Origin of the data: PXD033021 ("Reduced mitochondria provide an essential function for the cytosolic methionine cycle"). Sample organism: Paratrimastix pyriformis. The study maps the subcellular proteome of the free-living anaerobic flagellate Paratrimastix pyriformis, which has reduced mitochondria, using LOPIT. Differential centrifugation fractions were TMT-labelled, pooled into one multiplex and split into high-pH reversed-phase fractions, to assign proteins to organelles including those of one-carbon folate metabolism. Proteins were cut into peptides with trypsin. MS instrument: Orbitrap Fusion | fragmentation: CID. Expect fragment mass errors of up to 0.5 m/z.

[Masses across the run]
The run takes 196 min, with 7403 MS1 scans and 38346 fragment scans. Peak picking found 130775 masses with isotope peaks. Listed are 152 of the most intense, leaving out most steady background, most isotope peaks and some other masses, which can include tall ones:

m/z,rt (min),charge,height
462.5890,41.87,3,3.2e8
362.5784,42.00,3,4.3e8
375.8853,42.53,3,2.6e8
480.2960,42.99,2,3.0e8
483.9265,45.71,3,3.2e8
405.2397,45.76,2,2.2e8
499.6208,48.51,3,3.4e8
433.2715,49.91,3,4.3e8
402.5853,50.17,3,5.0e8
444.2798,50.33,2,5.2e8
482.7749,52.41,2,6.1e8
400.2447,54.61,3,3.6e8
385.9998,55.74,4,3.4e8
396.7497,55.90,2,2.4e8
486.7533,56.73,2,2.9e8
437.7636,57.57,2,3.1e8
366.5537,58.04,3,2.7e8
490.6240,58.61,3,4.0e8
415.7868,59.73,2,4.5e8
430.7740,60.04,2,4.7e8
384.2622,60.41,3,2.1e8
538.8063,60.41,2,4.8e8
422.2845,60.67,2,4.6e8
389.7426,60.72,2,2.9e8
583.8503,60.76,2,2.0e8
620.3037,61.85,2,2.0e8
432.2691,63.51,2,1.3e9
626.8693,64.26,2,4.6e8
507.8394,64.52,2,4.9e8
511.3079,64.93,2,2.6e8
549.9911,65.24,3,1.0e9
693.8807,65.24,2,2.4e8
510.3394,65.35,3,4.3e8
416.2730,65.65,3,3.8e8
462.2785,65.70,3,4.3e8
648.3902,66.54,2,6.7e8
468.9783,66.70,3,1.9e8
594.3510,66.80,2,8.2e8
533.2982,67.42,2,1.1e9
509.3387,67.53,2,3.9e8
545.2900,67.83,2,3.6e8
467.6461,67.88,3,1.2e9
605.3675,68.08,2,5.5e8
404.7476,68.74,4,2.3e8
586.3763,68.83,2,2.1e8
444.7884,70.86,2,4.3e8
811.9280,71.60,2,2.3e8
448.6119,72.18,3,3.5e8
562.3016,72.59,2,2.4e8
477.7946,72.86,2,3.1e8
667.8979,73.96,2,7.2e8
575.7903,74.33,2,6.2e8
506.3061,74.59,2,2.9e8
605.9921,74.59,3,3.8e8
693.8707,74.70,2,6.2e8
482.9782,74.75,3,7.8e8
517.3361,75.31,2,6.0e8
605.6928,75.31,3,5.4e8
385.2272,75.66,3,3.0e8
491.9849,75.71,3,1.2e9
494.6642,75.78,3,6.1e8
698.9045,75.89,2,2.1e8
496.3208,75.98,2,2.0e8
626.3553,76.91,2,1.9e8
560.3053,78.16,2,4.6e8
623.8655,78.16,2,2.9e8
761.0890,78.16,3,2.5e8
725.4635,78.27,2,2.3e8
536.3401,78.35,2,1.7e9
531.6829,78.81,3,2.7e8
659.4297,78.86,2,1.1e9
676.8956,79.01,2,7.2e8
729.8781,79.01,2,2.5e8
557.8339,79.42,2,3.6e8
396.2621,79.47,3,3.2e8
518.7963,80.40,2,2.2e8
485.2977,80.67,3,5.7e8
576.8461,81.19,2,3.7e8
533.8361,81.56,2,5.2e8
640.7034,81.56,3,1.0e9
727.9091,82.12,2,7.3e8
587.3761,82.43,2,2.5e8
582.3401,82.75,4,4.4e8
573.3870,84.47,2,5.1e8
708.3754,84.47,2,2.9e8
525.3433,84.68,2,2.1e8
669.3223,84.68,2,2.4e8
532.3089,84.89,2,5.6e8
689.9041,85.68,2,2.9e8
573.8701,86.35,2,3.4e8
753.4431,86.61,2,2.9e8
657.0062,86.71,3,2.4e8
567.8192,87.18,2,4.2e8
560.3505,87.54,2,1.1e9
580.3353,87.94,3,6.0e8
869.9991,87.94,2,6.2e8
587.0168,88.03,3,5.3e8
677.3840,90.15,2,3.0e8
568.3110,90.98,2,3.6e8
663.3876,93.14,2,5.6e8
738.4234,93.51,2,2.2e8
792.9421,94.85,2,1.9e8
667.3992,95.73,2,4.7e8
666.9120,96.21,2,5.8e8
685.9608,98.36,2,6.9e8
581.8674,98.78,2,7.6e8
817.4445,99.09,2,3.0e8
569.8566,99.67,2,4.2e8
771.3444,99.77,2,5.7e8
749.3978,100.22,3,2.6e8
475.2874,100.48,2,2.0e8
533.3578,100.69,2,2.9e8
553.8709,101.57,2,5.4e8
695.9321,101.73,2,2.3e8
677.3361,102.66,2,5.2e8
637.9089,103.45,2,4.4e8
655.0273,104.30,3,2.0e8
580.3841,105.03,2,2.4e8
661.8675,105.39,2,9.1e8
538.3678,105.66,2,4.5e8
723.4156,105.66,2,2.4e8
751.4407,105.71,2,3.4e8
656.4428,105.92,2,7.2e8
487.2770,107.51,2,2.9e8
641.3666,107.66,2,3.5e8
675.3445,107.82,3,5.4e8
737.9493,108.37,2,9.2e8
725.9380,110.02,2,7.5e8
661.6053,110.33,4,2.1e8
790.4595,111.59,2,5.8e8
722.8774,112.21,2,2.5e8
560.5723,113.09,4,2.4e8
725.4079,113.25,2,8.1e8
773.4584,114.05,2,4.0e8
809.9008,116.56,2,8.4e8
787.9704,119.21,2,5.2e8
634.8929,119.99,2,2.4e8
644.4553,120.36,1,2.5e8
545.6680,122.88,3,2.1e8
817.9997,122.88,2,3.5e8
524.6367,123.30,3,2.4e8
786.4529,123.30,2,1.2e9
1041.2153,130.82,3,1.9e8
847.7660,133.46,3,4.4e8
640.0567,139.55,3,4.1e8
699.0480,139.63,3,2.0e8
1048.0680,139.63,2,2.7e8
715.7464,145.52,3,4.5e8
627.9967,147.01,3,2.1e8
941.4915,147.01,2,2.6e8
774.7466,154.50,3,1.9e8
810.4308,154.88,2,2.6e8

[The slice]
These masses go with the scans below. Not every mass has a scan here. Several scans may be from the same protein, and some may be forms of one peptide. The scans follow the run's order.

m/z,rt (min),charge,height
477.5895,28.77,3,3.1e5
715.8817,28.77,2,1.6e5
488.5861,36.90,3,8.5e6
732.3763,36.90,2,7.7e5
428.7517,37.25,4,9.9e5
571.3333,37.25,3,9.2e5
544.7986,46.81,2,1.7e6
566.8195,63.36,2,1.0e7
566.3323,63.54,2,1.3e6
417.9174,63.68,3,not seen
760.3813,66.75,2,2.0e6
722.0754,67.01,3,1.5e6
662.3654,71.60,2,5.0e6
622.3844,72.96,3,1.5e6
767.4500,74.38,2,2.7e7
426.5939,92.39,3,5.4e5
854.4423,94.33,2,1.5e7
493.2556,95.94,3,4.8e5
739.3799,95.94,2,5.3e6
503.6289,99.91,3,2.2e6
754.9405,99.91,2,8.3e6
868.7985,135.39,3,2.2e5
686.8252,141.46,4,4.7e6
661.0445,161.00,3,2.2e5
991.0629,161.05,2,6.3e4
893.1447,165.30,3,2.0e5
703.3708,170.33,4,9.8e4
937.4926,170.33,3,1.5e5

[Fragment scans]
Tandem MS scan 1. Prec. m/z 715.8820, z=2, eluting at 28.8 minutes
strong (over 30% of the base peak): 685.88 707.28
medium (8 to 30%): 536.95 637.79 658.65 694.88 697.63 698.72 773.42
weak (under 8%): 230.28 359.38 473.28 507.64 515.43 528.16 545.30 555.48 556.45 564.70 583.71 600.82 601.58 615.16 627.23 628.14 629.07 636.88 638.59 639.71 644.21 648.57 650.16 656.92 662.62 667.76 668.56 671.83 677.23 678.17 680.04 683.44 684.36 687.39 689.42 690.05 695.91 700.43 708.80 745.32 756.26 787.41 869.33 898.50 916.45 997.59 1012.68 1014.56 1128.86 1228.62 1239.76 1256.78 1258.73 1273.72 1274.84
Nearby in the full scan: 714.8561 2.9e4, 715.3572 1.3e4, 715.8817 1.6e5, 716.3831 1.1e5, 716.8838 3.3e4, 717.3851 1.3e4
Interpretation: [+229.1629]-EREEIQNQR
Conf.: very strong, 99%
Protein: Transmembrane protein (PAPYR_2455, A0ABQ8UPB5)
Annotation: b2 (515.43), y8^2 (536.95), y5 (658.65), p-H2O^2 (707.28), b4 (773.42), y6 (787.41), y7-H2O (898.50), y7 (916.45), b6-NH3 (997.59), b6 (1014.56), a8 (1228.62), b8 (1256.78)

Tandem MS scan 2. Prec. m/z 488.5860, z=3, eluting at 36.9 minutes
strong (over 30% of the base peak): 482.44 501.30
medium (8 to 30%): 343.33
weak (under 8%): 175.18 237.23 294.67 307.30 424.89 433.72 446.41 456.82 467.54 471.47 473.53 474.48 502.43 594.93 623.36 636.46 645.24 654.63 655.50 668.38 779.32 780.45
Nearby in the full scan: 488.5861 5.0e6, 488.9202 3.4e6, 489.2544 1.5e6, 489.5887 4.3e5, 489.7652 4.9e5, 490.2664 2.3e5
Interpretation: [+229.1629]-SRPDYDPQTR
Conf.: very strong, 99%
Protein: 5'-3' exoribonuclease (PAPYR_5713, A0ABQ8UGZ1)
Annotation: b4^2 (343.33), b6^2 (482.44), y4 (501.30), y4+i (502.43), b8^2 (594.93), b4-NH3 (668.38), y6 (779.32), y6+i (780.45)

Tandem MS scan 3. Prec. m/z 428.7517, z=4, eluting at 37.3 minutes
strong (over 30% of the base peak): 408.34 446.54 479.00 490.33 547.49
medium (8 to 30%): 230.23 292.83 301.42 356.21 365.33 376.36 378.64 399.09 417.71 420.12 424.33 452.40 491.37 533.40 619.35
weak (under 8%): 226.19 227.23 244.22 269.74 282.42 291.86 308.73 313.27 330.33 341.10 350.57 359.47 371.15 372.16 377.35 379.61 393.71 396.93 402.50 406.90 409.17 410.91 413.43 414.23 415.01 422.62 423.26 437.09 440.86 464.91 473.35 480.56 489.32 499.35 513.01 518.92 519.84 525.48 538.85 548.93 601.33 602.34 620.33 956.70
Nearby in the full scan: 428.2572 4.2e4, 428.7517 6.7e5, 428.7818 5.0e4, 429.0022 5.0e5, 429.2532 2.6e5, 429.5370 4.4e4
Interpretation: [+229.1629]-RTEVIQHENK[+229.1629]
Conf.: very strong, 99%
Protein: Cornichon (PAPYR_3389, A0ABQ8UNJ4)
Annotation: b7^3 (365.33), y1 (376.36), y1+i (377.35), y4^2 (378.64), b8^3 (408.34), p-H2O^4 (424.33), b9^3 (446.54), b6^2 (479.00), y2 (490.33), y2+i (491.37), y6^2 (499.35), b7^2 (547.49), y7^2 (548.93), y3-H2O (601.33), y3 (619.35), y3+i (620.33), b6 (956.70)

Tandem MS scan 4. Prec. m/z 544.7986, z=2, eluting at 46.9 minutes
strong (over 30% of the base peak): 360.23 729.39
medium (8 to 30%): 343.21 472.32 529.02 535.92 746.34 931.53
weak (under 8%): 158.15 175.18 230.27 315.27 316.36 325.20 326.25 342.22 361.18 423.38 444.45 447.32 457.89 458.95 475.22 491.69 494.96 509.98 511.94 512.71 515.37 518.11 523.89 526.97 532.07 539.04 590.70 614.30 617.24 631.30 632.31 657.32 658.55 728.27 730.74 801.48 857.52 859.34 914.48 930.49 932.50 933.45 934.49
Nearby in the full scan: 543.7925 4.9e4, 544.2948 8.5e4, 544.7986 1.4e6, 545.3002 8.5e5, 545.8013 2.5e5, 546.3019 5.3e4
Interpretation: [+229.1629]-LEAADQGR
Conf.: very strong, 99%
Protein: Transmembrane protein (PAPYR_2455, A0ABQ8UPB5)
Annotation: y1 (175.18), a1 (315.27), y3-H2O (342.22), b1 (343.21), y3 (360.23), y3+i (361.18), b2 (472.32), y4 (475.22), a3 (515.37), p-H2O^2 (535.92), b4 (614.30), y6 (617.24), b5 (729.39), y7 (746.34), b6 (857.52), b7 (914.48)

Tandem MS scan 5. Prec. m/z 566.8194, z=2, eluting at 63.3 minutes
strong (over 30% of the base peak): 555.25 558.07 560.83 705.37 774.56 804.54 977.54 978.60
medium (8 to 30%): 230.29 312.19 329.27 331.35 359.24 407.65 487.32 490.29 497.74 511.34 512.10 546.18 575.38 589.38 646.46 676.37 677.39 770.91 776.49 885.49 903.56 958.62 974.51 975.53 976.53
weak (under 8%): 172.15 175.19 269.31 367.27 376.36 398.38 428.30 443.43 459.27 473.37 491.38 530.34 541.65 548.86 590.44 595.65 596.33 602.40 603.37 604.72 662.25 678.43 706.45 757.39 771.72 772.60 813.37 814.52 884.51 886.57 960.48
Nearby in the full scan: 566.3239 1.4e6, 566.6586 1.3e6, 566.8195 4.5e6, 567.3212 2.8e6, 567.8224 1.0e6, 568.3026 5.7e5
Interpretation: [+229.1629]-EQAFVPGR
Conf.: very strong, 99%
Protein: 5'-3' exoribonuclease (PAPYR_5713, A0ABQ8UGZ1)
Annotation: y1 (175.19), y3-NH3 (312.19), y3 (329.27), a1 (331.35), b1 (359.24), y4 (428.30), a2 (459.27), b2 (487.32), a3 (530.34), p-H2O^2 (558.07), y5 (575.38), y6 (646.46), b4 (705.37), b4+i (706.45), y7-NH3 (757.39), y7 (774.56), a5 (776.49), b5 (804.54), b6-NH3 (884.51), b7 (958.62)

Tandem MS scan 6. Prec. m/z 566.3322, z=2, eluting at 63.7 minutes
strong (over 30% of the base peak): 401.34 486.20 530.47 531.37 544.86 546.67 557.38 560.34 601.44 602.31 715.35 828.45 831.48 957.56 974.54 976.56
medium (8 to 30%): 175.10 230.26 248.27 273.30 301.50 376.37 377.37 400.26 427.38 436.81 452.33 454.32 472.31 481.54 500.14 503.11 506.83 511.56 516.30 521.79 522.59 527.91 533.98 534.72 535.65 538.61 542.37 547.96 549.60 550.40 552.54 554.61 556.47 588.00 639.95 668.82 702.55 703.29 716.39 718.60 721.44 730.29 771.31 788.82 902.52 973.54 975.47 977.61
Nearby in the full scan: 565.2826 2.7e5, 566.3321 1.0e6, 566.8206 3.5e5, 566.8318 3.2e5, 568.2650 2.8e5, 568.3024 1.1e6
Interpretation: [+229.1629]-ATEAIIER
Conf.: very strong, 99%
Protein: Armadillo repeat-containing protein 8 (PAPYR_10960, A0ABQ8U7G4)
Annotation: y1 (175.10), a1 (273.30), y3-NH3 (400.26), y4 (530.47), b3 (531.37), p-H2O^2 (557.38), y5 (601.44), b5 (715.35), b5+i (716.39), y6 (730.29), b6 (828.45), y7 (831.48), b7 (957.56)

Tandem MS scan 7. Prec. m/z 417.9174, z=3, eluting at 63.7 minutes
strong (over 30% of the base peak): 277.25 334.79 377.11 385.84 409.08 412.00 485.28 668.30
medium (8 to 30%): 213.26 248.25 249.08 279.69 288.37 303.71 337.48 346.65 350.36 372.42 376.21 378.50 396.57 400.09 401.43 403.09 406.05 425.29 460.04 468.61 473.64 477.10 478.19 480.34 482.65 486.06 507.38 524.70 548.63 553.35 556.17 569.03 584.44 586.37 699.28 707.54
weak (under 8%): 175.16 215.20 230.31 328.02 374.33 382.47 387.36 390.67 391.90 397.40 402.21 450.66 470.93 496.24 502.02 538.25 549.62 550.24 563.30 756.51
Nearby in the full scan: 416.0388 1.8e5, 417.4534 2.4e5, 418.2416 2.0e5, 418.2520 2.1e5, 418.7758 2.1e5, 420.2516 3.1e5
Interpretation: [+229.1629]-AALVDGAHLR
Conf.: very strong, 99%
Protein: Tyrocidine synthase 3 (PAPYR_10836, A0ABQ8UAR8)
Annotation: y1 (175.16), y3^2 (213.26), y5^2 (277.25), y2 (288.37), y6^2 (334.79), b5^2 (350.36), b2 (372.42), p-H2O^3 (412.00), y3 (425.29), b8^2 (482.65), b3 (485.28), y4 (496.24), y5 (553.35), b4 (584.44), y6 (668.30), b5 (699.28), b6 (756.51)

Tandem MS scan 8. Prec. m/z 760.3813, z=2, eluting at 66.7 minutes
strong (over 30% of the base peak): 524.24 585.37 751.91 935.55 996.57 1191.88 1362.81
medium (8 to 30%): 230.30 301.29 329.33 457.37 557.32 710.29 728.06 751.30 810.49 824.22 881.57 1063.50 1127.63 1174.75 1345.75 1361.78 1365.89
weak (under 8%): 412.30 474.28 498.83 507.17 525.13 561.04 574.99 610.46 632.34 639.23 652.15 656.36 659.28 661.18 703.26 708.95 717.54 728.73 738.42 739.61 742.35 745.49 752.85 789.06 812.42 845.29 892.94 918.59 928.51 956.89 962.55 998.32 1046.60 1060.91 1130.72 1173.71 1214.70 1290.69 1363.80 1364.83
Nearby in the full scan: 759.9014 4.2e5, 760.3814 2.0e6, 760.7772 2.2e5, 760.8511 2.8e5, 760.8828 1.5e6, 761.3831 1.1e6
Interpretation: [+229.1629]-VQQPQADMSMR
Conf.: very strong, 99%
Protein: Transmembrane protein (PAPYR_2455, A0ABQ8UPB5)
Annotation: a1 (301.29), b1 (329.33), b2 (457.37), y4-NH3 (507.17), y4 (524.24), y4+i (525.13), a3 (557.32), b3 (585.37), y5 (639.23), y6 (710.29), p-H2O^2 (751.30), b5 (810.49), b6 (881.57), y8 (935.55), b7 (996.57), y9 (1063.50), b8 (1127.63), y10-H2O (1173.71), b9 (1214.70), b10 (1345.75)

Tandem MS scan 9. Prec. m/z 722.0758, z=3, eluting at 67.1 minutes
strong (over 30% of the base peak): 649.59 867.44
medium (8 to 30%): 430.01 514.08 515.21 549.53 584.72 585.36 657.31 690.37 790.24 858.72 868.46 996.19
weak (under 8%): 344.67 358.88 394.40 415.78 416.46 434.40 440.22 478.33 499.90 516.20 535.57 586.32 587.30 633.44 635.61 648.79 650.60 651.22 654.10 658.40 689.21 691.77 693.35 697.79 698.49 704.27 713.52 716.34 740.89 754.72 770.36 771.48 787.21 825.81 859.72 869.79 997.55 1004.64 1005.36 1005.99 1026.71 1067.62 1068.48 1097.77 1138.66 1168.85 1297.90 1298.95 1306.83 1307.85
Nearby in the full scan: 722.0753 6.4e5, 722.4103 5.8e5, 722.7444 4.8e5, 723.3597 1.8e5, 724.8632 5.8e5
Interpretation: [+229.1629]-K[+229.1629]EAAPAAAEPIAAPQDR
Conf.: very strong, 99%
Protein: 5'-3' exoribonuclease (PAPYR_5713, A0ABQ8UGZ1)
Annotation: b2^2 (358.88), b3^2 (394.40), b4^2 (430.01), y8^2 (434.40), b6^2 (514.08), y4 (515.21), y4+i (516.20), b7^2 (549.53), b8^2 (584.72), b9^2 (649.59), y6 (657.31), y6+i (658.40), b2-H2O (698.49), y7 (770.36), y7+i (771.48), b12^2 (790.24), b4 (858.72), b4+i (859.72), y8 (867.44), y8+i (868.46), y10 (1067.62), y11 (1138.66)

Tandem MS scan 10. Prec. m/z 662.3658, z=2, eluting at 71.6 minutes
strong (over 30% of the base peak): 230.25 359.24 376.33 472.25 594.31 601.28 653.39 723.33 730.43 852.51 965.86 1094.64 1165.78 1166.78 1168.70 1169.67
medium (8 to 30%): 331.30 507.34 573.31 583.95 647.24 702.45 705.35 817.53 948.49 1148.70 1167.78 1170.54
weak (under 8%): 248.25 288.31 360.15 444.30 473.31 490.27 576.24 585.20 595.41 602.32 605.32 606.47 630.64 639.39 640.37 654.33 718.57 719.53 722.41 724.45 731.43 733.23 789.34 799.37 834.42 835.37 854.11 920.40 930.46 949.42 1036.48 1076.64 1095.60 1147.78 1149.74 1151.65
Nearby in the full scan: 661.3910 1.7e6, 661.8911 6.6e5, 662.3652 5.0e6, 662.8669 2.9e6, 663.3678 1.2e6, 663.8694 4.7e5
Interpretation: [+229.1629]-ELEESMK[+229.1629]
Conf.: very strong, 99%
Protein: Transmembrane protein (PAPYR_2455, A0ABQ8UPB5)
Annotation: a1 (331.30), b1 (359.24), b1+i (360.15), y1 (376.33), a2 (444.30), b2 (472.25), b2+i (473.31), y2-NH3 (490.27), y2 (507.34), a3 (573.31), y3 (594.31), y3+i (595.41), b3 (601.28), b3+i (602.32), p-H2O^2 (653.39), a4 (702.45), y4-H2O (705.35), y4 (723.33), y4+i (724.45), b4 (730.43), b4+i (731.43), b5-H2O (799.37), b5 (817.53), y5-H2O (834.42), y5 (852.51), b6-H2O (930.46), b6 (948.49), b6+i (949.42), y6 (965.86)

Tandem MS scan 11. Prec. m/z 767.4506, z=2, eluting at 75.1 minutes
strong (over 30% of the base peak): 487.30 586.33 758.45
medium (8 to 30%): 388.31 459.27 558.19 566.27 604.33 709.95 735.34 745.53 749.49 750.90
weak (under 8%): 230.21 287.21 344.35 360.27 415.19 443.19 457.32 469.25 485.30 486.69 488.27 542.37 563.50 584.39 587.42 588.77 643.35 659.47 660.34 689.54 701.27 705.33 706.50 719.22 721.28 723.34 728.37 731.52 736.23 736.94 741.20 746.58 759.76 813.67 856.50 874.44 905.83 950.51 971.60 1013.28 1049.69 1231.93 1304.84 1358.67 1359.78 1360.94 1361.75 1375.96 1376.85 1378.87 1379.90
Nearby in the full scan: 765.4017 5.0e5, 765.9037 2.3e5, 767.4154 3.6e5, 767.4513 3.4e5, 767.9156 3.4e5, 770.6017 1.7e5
Interpretation: [+229.1629]-AALVGTAGTPPPPR
Conf.: strong, 90%
Protein: Ubiquitin-like domain-containing protein (PAPYR_302, A0ABQ8UX59)
Annotation: a2 (344.35), a3 (457.32), b3 (485.30), y5 (563.50), b4-H2O (566.27), b4 (584.39), y7 (721.28), p-H2O^2 (758.45), b7 (813.67), y10 (950.51), b9 (971.60), y11 (1049.69)

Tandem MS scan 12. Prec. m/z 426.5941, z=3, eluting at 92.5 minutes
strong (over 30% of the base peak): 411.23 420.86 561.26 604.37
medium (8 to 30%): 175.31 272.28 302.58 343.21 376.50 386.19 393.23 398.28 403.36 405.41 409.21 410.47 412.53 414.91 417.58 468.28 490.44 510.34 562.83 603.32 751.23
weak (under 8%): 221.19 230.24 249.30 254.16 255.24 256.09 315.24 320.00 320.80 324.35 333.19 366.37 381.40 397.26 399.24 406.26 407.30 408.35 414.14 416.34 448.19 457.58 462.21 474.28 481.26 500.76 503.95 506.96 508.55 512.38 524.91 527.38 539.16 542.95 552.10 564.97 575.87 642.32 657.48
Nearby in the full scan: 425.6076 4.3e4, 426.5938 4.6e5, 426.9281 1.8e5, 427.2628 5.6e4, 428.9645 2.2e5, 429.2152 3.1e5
Interpretation: [+229.1629]-LFNFVRPR
Conf.: very strong, 99%
Protein: 5'-3' exoribonuclease (PAPYR_5713, A0ABQ8UGZ1)
Annotation: y1 (175.31), y2 (272.28), b1 (343.21), b4^2 (376.50), y3-NH3 (411.23), p-H2O^3 (420.86), y7^2 (468.28), b2 (490.44), y4-NH3 (510.34), y4 (527.38), b3 (604.37)

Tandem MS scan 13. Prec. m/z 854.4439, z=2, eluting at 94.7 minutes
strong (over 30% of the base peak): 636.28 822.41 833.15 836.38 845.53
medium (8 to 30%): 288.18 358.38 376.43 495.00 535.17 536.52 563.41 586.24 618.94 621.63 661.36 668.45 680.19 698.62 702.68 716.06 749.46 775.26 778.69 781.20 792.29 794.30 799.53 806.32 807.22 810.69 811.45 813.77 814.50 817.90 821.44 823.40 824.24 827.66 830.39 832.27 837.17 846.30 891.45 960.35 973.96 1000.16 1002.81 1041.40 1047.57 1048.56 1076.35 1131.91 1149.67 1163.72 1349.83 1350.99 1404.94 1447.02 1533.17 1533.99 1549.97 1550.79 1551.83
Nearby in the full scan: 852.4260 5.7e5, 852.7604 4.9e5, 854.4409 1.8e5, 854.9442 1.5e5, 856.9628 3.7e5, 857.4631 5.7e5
Interpretation: [+229.1629]-EGESTVQSIMLER
Conf.: very strong, 99%
Protein: Transmembrane protein (PAPYR_2455, A0ABQ8UPB5)
Annotation: y5 (661.36), b6-H2O (814.50), p-H2O^2 (845.53), b8 (1047.57), y10 (1163.72), y12 (1349.83), y12+i (1350.99), b11 (1404.94), b12 (1533.99)

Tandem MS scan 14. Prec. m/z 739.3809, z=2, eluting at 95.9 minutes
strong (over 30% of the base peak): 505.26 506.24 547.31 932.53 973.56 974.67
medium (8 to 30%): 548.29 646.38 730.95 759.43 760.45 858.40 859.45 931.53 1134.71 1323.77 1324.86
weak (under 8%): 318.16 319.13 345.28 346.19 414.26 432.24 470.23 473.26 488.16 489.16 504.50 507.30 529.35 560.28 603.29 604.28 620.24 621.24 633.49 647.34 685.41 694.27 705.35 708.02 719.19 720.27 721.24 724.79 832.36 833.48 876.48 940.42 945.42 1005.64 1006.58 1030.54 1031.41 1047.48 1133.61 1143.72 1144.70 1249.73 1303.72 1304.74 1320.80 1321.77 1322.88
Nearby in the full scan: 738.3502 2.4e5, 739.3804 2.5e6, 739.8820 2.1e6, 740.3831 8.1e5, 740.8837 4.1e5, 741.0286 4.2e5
Interpretation: [+229.1629]-DSDVLVDGLC[+57.0215]R
Conf.: very strong, 99%
Protein: 5'-3' exoribonuclease (PAPYR_5713, A0ABQ8UGZ1)
Annotation: y2-NH3 (318.16), b1 (345.28), b2-H2O (414.26), b2 (432.24), y4-NH3 (488.16), y4 (505.26), b3-H2O (529.35), b3 (547.31), b3+i (548.29), y5-NH3 (603.29), y5 (620.24), b4 (646.38), b5 (759.43), y7 (832.36), b6 (858.40), y8 (931.53), b7 (973.56), b8 (1030.54), y10 (1133.61), b9 (1143.72), b10 (1303.72)

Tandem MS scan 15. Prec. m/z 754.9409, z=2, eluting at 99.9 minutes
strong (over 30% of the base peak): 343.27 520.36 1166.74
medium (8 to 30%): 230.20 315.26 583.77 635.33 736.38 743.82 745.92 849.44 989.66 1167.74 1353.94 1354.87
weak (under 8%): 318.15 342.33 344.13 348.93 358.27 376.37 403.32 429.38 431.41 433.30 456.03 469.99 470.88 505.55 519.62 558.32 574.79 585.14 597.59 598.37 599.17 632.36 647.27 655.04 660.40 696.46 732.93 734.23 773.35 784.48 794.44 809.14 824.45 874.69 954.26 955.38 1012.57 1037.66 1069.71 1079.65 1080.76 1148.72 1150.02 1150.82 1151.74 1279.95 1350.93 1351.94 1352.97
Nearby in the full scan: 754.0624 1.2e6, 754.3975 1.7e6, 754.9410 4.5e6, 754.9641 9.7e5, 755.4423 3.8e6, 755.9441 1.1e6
Interpretation: [+229.1629]-LPGYLTDSGK[+229.1629]
Conf.: very strong, 99%
Protein: 5'-3' exoribonuclease (PAPYR_5713, A0ABQ8UGZ1)
Annotation: a1 (315.26), b1 (343.27), y1-H2O (358.27), y1 (376.37), y2 (433.30), y3 (520.36), y9^2 (583.77), a4 (632.36), y4 (635.33), b4 (660.40), y5 (736.38), p-H2O^2 (745.92), b5 (773.35), y6 (849.44), b7 (989.66), y7 (1012.57), y8 (1069.71), y9-H2O (1148.72), y9 (1166.74), y9+i (1167.74)

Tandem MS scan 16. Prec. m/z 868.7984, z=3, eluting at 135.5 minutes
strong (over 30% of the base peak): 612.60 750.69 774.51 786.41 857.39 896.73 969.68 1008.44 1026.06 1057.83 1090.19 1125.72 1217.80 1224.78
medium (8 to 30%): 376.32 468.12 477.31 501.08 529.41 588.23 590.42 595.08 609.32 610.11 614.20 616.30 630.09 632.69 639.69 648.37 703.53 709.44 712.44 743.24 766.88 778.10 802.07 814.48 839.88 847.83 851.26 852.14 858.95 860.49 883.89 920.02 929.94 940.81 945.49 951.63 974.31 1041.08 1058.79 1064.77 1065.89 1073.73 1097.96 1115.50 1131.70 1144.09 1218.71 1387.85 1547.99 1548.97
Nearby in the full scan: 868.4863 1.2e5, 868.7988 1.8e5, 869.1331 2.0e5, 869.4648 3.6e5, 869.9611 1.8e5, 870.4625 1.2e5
Interpretation: [+229.1629]-TAVIEAMQDAQC[+57.0215]PQELLTK[+229.1629]
Conf.: very strong, 99%
Protein: Armadillo repeat-containing protein 8 (PAPYR_10960, A0ABQ8U7G4)
Annotation: y1 (376.32), y2 (477.31), y7^2 (529.41), y3 (590.42), b9^2 (595.08), y4 (703.53), y11^2 (766.88), b12^2 (774.51), b6 (814.48), b7 (945.49), b15^2 (951.63), b16^2 (1008.44), y7 (1057.83), y7+i (1058.79), b17^2 (1064.77), b8 (1073.73), b18^2 (1115.50), y8 (1217.80), y8+i (1218.71), b11 (1387.85)

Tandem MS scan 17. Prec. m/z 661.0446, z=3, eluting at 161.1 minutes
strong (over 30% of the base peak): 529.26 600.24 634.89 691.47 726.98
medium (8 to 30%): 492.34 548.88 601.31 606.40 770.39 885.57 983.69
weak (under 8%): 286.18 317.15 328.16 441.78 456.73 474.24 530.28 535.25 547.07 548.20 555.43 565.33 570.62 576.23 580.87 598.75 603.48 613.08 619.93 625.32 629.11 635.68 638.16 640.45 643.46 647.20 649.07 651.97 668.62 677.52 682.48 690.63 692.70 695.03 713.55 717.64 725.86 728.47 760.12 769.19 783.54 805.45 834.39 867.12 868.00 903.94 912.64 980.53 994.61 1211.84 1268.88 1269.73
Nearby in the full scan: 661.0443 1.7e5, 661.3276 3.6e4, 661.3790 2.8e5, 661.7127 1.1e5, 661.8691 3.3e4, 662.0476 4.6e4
Interpretation: [+229.1629]-LLVLDEALDGLAPDAAR
Conf.: very strong, 99%
Protein: Tyrocidine synthase 3 (PAPYR_10836, A0ABQ8UAR8)
Annotation: y3 (317.15), b7^2 (492.34), y5 (529.26), y5+i (530.28), b8^2 (548.88), b3 (555.43), y6 or y12^2 (600.24), b9^2 (606.40), b10^2 (634.89), b4 (668.62), b11-H2O^2 (682.48), b11^2 (691.47), y7 (713.55), b12^2 (726.98), y8 (770.39), b5 (783.54), y9 (885.57), b6 (912.64), b7 (983.69), b9 (1211.84), b10 (1268.88), b10+i (1269.73)

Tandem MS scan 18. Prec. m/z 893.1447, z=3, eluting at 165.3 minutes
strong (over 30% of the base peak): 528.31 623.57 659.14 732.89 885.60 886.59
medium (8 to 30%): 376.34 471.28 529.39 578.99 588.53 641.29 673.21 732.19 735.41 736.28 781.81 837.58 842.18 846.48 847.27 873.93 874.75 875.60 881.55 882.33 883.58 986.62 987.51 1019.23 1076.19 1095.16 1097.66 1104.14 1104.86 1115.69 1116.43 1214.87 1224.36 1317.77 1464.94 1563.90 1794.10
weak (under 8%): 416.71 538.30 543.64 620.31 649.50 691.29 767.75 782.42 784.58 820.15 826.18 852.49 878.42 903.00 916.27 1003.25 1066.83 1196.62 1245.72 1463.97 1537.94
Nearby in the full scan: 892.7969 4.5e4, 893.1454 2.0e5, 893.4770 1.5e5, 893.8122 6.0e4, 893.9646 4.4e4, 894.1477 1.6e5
Interpretation: [+229.1629]-GYLGDPGLTAAAFVETPFLGPAAGR
Conf.: strong, 90%
Protein: Tyrocidine synthase 3 (PAPYR_10836, A0ABQ8UAR8)
Annotation: y5 (471.28), y6 (528.31), y6+i (529.39), b4 (620.31), b11^2 (623.57), y7 (641.29), b12^2 (659.14), b13^2 (732.89), b5 (735.41), b14^2 (781.81), b15-H2O^2 (837.58), b15^2 (846.48), y9 (885.60), y9+i (886.59), y10 (986.62), b18^2 (1019.23), b19-H2O^2 (1066.83), b20-H2O^2 (1095.16), y11-H2O (1097.66), b20^2 (1104.14), y11 (1115.69), b23-H2O^2 or y12 (1214.87), b11 (1245.72), b13 (1463.97)

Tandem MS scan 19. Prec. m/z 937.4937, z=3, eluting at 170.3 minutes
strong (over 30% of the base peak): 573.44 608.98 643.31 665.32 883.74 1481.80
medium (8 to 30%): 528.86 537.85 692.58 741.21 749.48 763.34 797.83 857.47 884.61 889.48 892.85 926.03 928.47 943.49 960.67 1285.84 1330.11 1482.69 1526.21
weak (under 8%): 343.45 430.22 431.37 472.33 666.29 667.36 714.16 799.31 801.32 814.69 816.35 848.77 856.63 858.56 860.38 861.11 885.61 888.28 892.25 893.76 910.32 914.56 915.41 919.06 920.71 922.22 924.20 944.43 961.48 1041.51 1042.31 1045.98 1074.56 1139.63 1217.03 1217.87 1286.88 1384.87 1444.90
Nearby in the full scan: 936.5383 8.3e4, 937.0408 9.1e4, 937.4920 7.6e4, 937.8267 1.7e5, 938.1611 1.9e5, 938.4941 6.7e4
Interpretation: [+229.1629]-FGLALETLAALPVPEDPDC[+57.0215]TGAPAR
Conf.: strong, 90%
Protein: BTB domain-containing protein (PAPYR_1720, A0ABQ8UTG3)
Annotation: y3 (343.45), b9^2 (573.44), b10^2 (608.98), y12^2 (643.31), b12^2 (714.16), y15^2 (797.83), b10 (1217.03), y24^2 (1217.87), y12 (1285.84), y12+i (1286.88), b11 (1330.11), y13 (1384.87), y14 (1481.80), y14+i (1482.69), b13 (1526.21)

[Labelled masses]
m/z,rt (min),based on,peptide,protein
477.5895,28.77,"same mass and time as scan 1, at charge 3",[+229.1629]-EREEIQNQR,Transmembrane protein (A0ABQ8UPB5)
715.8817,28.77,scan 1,[+229.1629]-EREEIQNQR,Transmembrane protein (A0ABQ8UPB5)
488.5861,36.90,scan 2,[+229.1629]-SRPDYDPQTR,5'-3' exoribonuclease (A0ABQ8UGZ1)
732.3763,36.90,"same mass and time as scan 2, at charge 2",[+229.1629]-SRPDYDPQTR,5'-3' exoribonuclease (A0ABQ8UGZ1)
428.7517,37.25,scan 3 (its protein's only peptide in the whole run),[+229.1629]-RTEVIQHENK[+229.1629],Cornichon (A0ABQ8UNJ4) (rests on one peptide)
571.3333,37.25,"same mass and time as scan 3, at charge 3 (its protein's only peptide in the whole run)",[+229.1629]-RTEVIQHENK[+229.1629],Cornichon (A0ABQ8UNJ4) (rests on one peptide)
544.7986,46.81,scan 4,[+229.1629]-LEAADQGR,Transmembrane protein (A0ABQ8UPB5)
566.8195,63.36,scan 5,[+229.1629]-EQAFVPGR,5'-3' exoribonuclease (A0ABQ8UGZ1)
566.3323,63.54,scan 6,[+229.1629]-ATEAIIER,Armadillo repeat-containing protein 8 (A0ABQ8U7G4)
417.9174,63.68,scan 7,[+229.1629]-AALVDGAHLR,Tyrocidine synthase 3 (A0ABQ8UAR8)
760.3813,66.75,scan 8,[+229.1629]-VQQPQADMSMR,Transmembrane protein (A0ABQ8UPB5)
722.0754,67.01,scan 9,[+229.1629]-K[+229.1629]EAAPAAAEPIAAPQDR,5'-3' exoribonuclease (A0ABQ8UGZ1)
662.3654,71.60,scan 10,[+229.1629]-ELEESMK[+229.1629],Transmembrane protein (A0ABQ8UPB5)
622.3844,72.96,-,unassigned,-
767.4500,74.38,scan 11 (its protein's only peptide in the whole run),[+229.1629]-AALVGTAGTPPPPR,Ubiquitin-like domain-containing protein (A0ABQ8UX59) (rests on one peptide)
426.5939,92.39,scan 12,[+229.1629]-LFNFVRPR,5'-3' exoribonuclease (A0ABQ8UGZ1)
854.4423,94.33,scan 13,[+229.1629]-EGESTVQSIMLER,Transmembrane protein (A0ABQ8UPB5)
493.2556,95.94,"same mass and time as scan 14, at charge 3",[+229.1629]-DSDVLVDGLC[+57.0215]R,5'-3' exoribonuclease (A0ABQ8UGZ1)
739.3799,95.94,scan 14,[+229.1629]-DSDVLVDGLC[+57.0215]R,5'-3' exoribonuclease (A0ABQ8UGZ1)
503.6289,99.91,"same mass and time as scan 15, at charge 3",[+229.1629]-LPGYLTDSGK[+229.1629],5'-3' exoribonuclease (A0ABQ8UGZ1)
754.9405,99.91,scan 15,[+229.1629]-LPGYLTDSGK[+229.1629],5'-3' exoribonuclease (A0ABQ8UGZ1)
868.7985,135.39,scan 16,[+229.1629]-TAVIEAMQDAQC[+57.0215]PQELLTK[+229.1629],Armadillo repeat-containing protein 8 (A0ABQ8U7G4)
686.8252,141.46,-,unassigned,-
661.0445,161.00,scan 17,[+229.1629]-LLVLDEALDGLAPDAAR,Tyrocidine synthase 3 (A0ABQ8UAR8)
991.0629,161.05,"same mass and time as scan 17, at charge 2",[+229.1629]-LLVLDEALDGLAPDAAR,Tyrocidine synthase 3 (A0ABQ8UAR8)
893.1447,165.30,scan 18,[+229.1629]-GYLGDPGLTAAAFVETPFLGPAAGR,Tyrocidine synthase 3 (A0ABQ8UAR8)
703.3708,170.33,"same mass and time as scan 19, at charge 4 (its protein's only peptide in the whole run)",[+229.1629]-FGLALETLAALPVPEDPDC[+57.0215]TGAPAR,BTB domain-containing protein (A0ABQ8UTG3) (rests on one peptide)
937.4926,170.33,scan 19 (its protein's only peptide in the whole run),[+229.1629]-FGLALETLAALPVPEDPDC[+57.0215]TGAPAR,BTB domain-containing protein (A0ABQ8UTG3) (rests on one peptide)

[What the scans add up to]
- Scans 1, 4, 8, 10 and 13: 5 peptides of Transmembrane protein (PAPYR_2455, A0ABQ8UPB5). These scans cover residues 99-105, 170-177, 203-211, 253-265 and 311-321 of its 352 residues.
- Scans 2, 5, 9, 12, 14 and 15: 6 peptides of 5'-3' exoribonuclease (PAPYR_5713, A0ABQ8UGZ1). These scans cover residues 87-94, 219-228, 280-287, 596-605, 657-673 and 736-746 of its 1106 residues.
- Scans 6 and 16: 2 peptides of Armadillo repeat-containing protein 8 (PAPYR_10960, A0ABQ8U7G4). These scans cover residues 198-205 and 430-448 of its 461 residues.
- Scans 7, 17 and 18: 3 peptides of Tyrocidine synthase 3 (PAPYR_10836, A0ABQ8UAR8). These scans cover residues 918-934, 1935-1944 and 2321-2345 of its 5017 residues.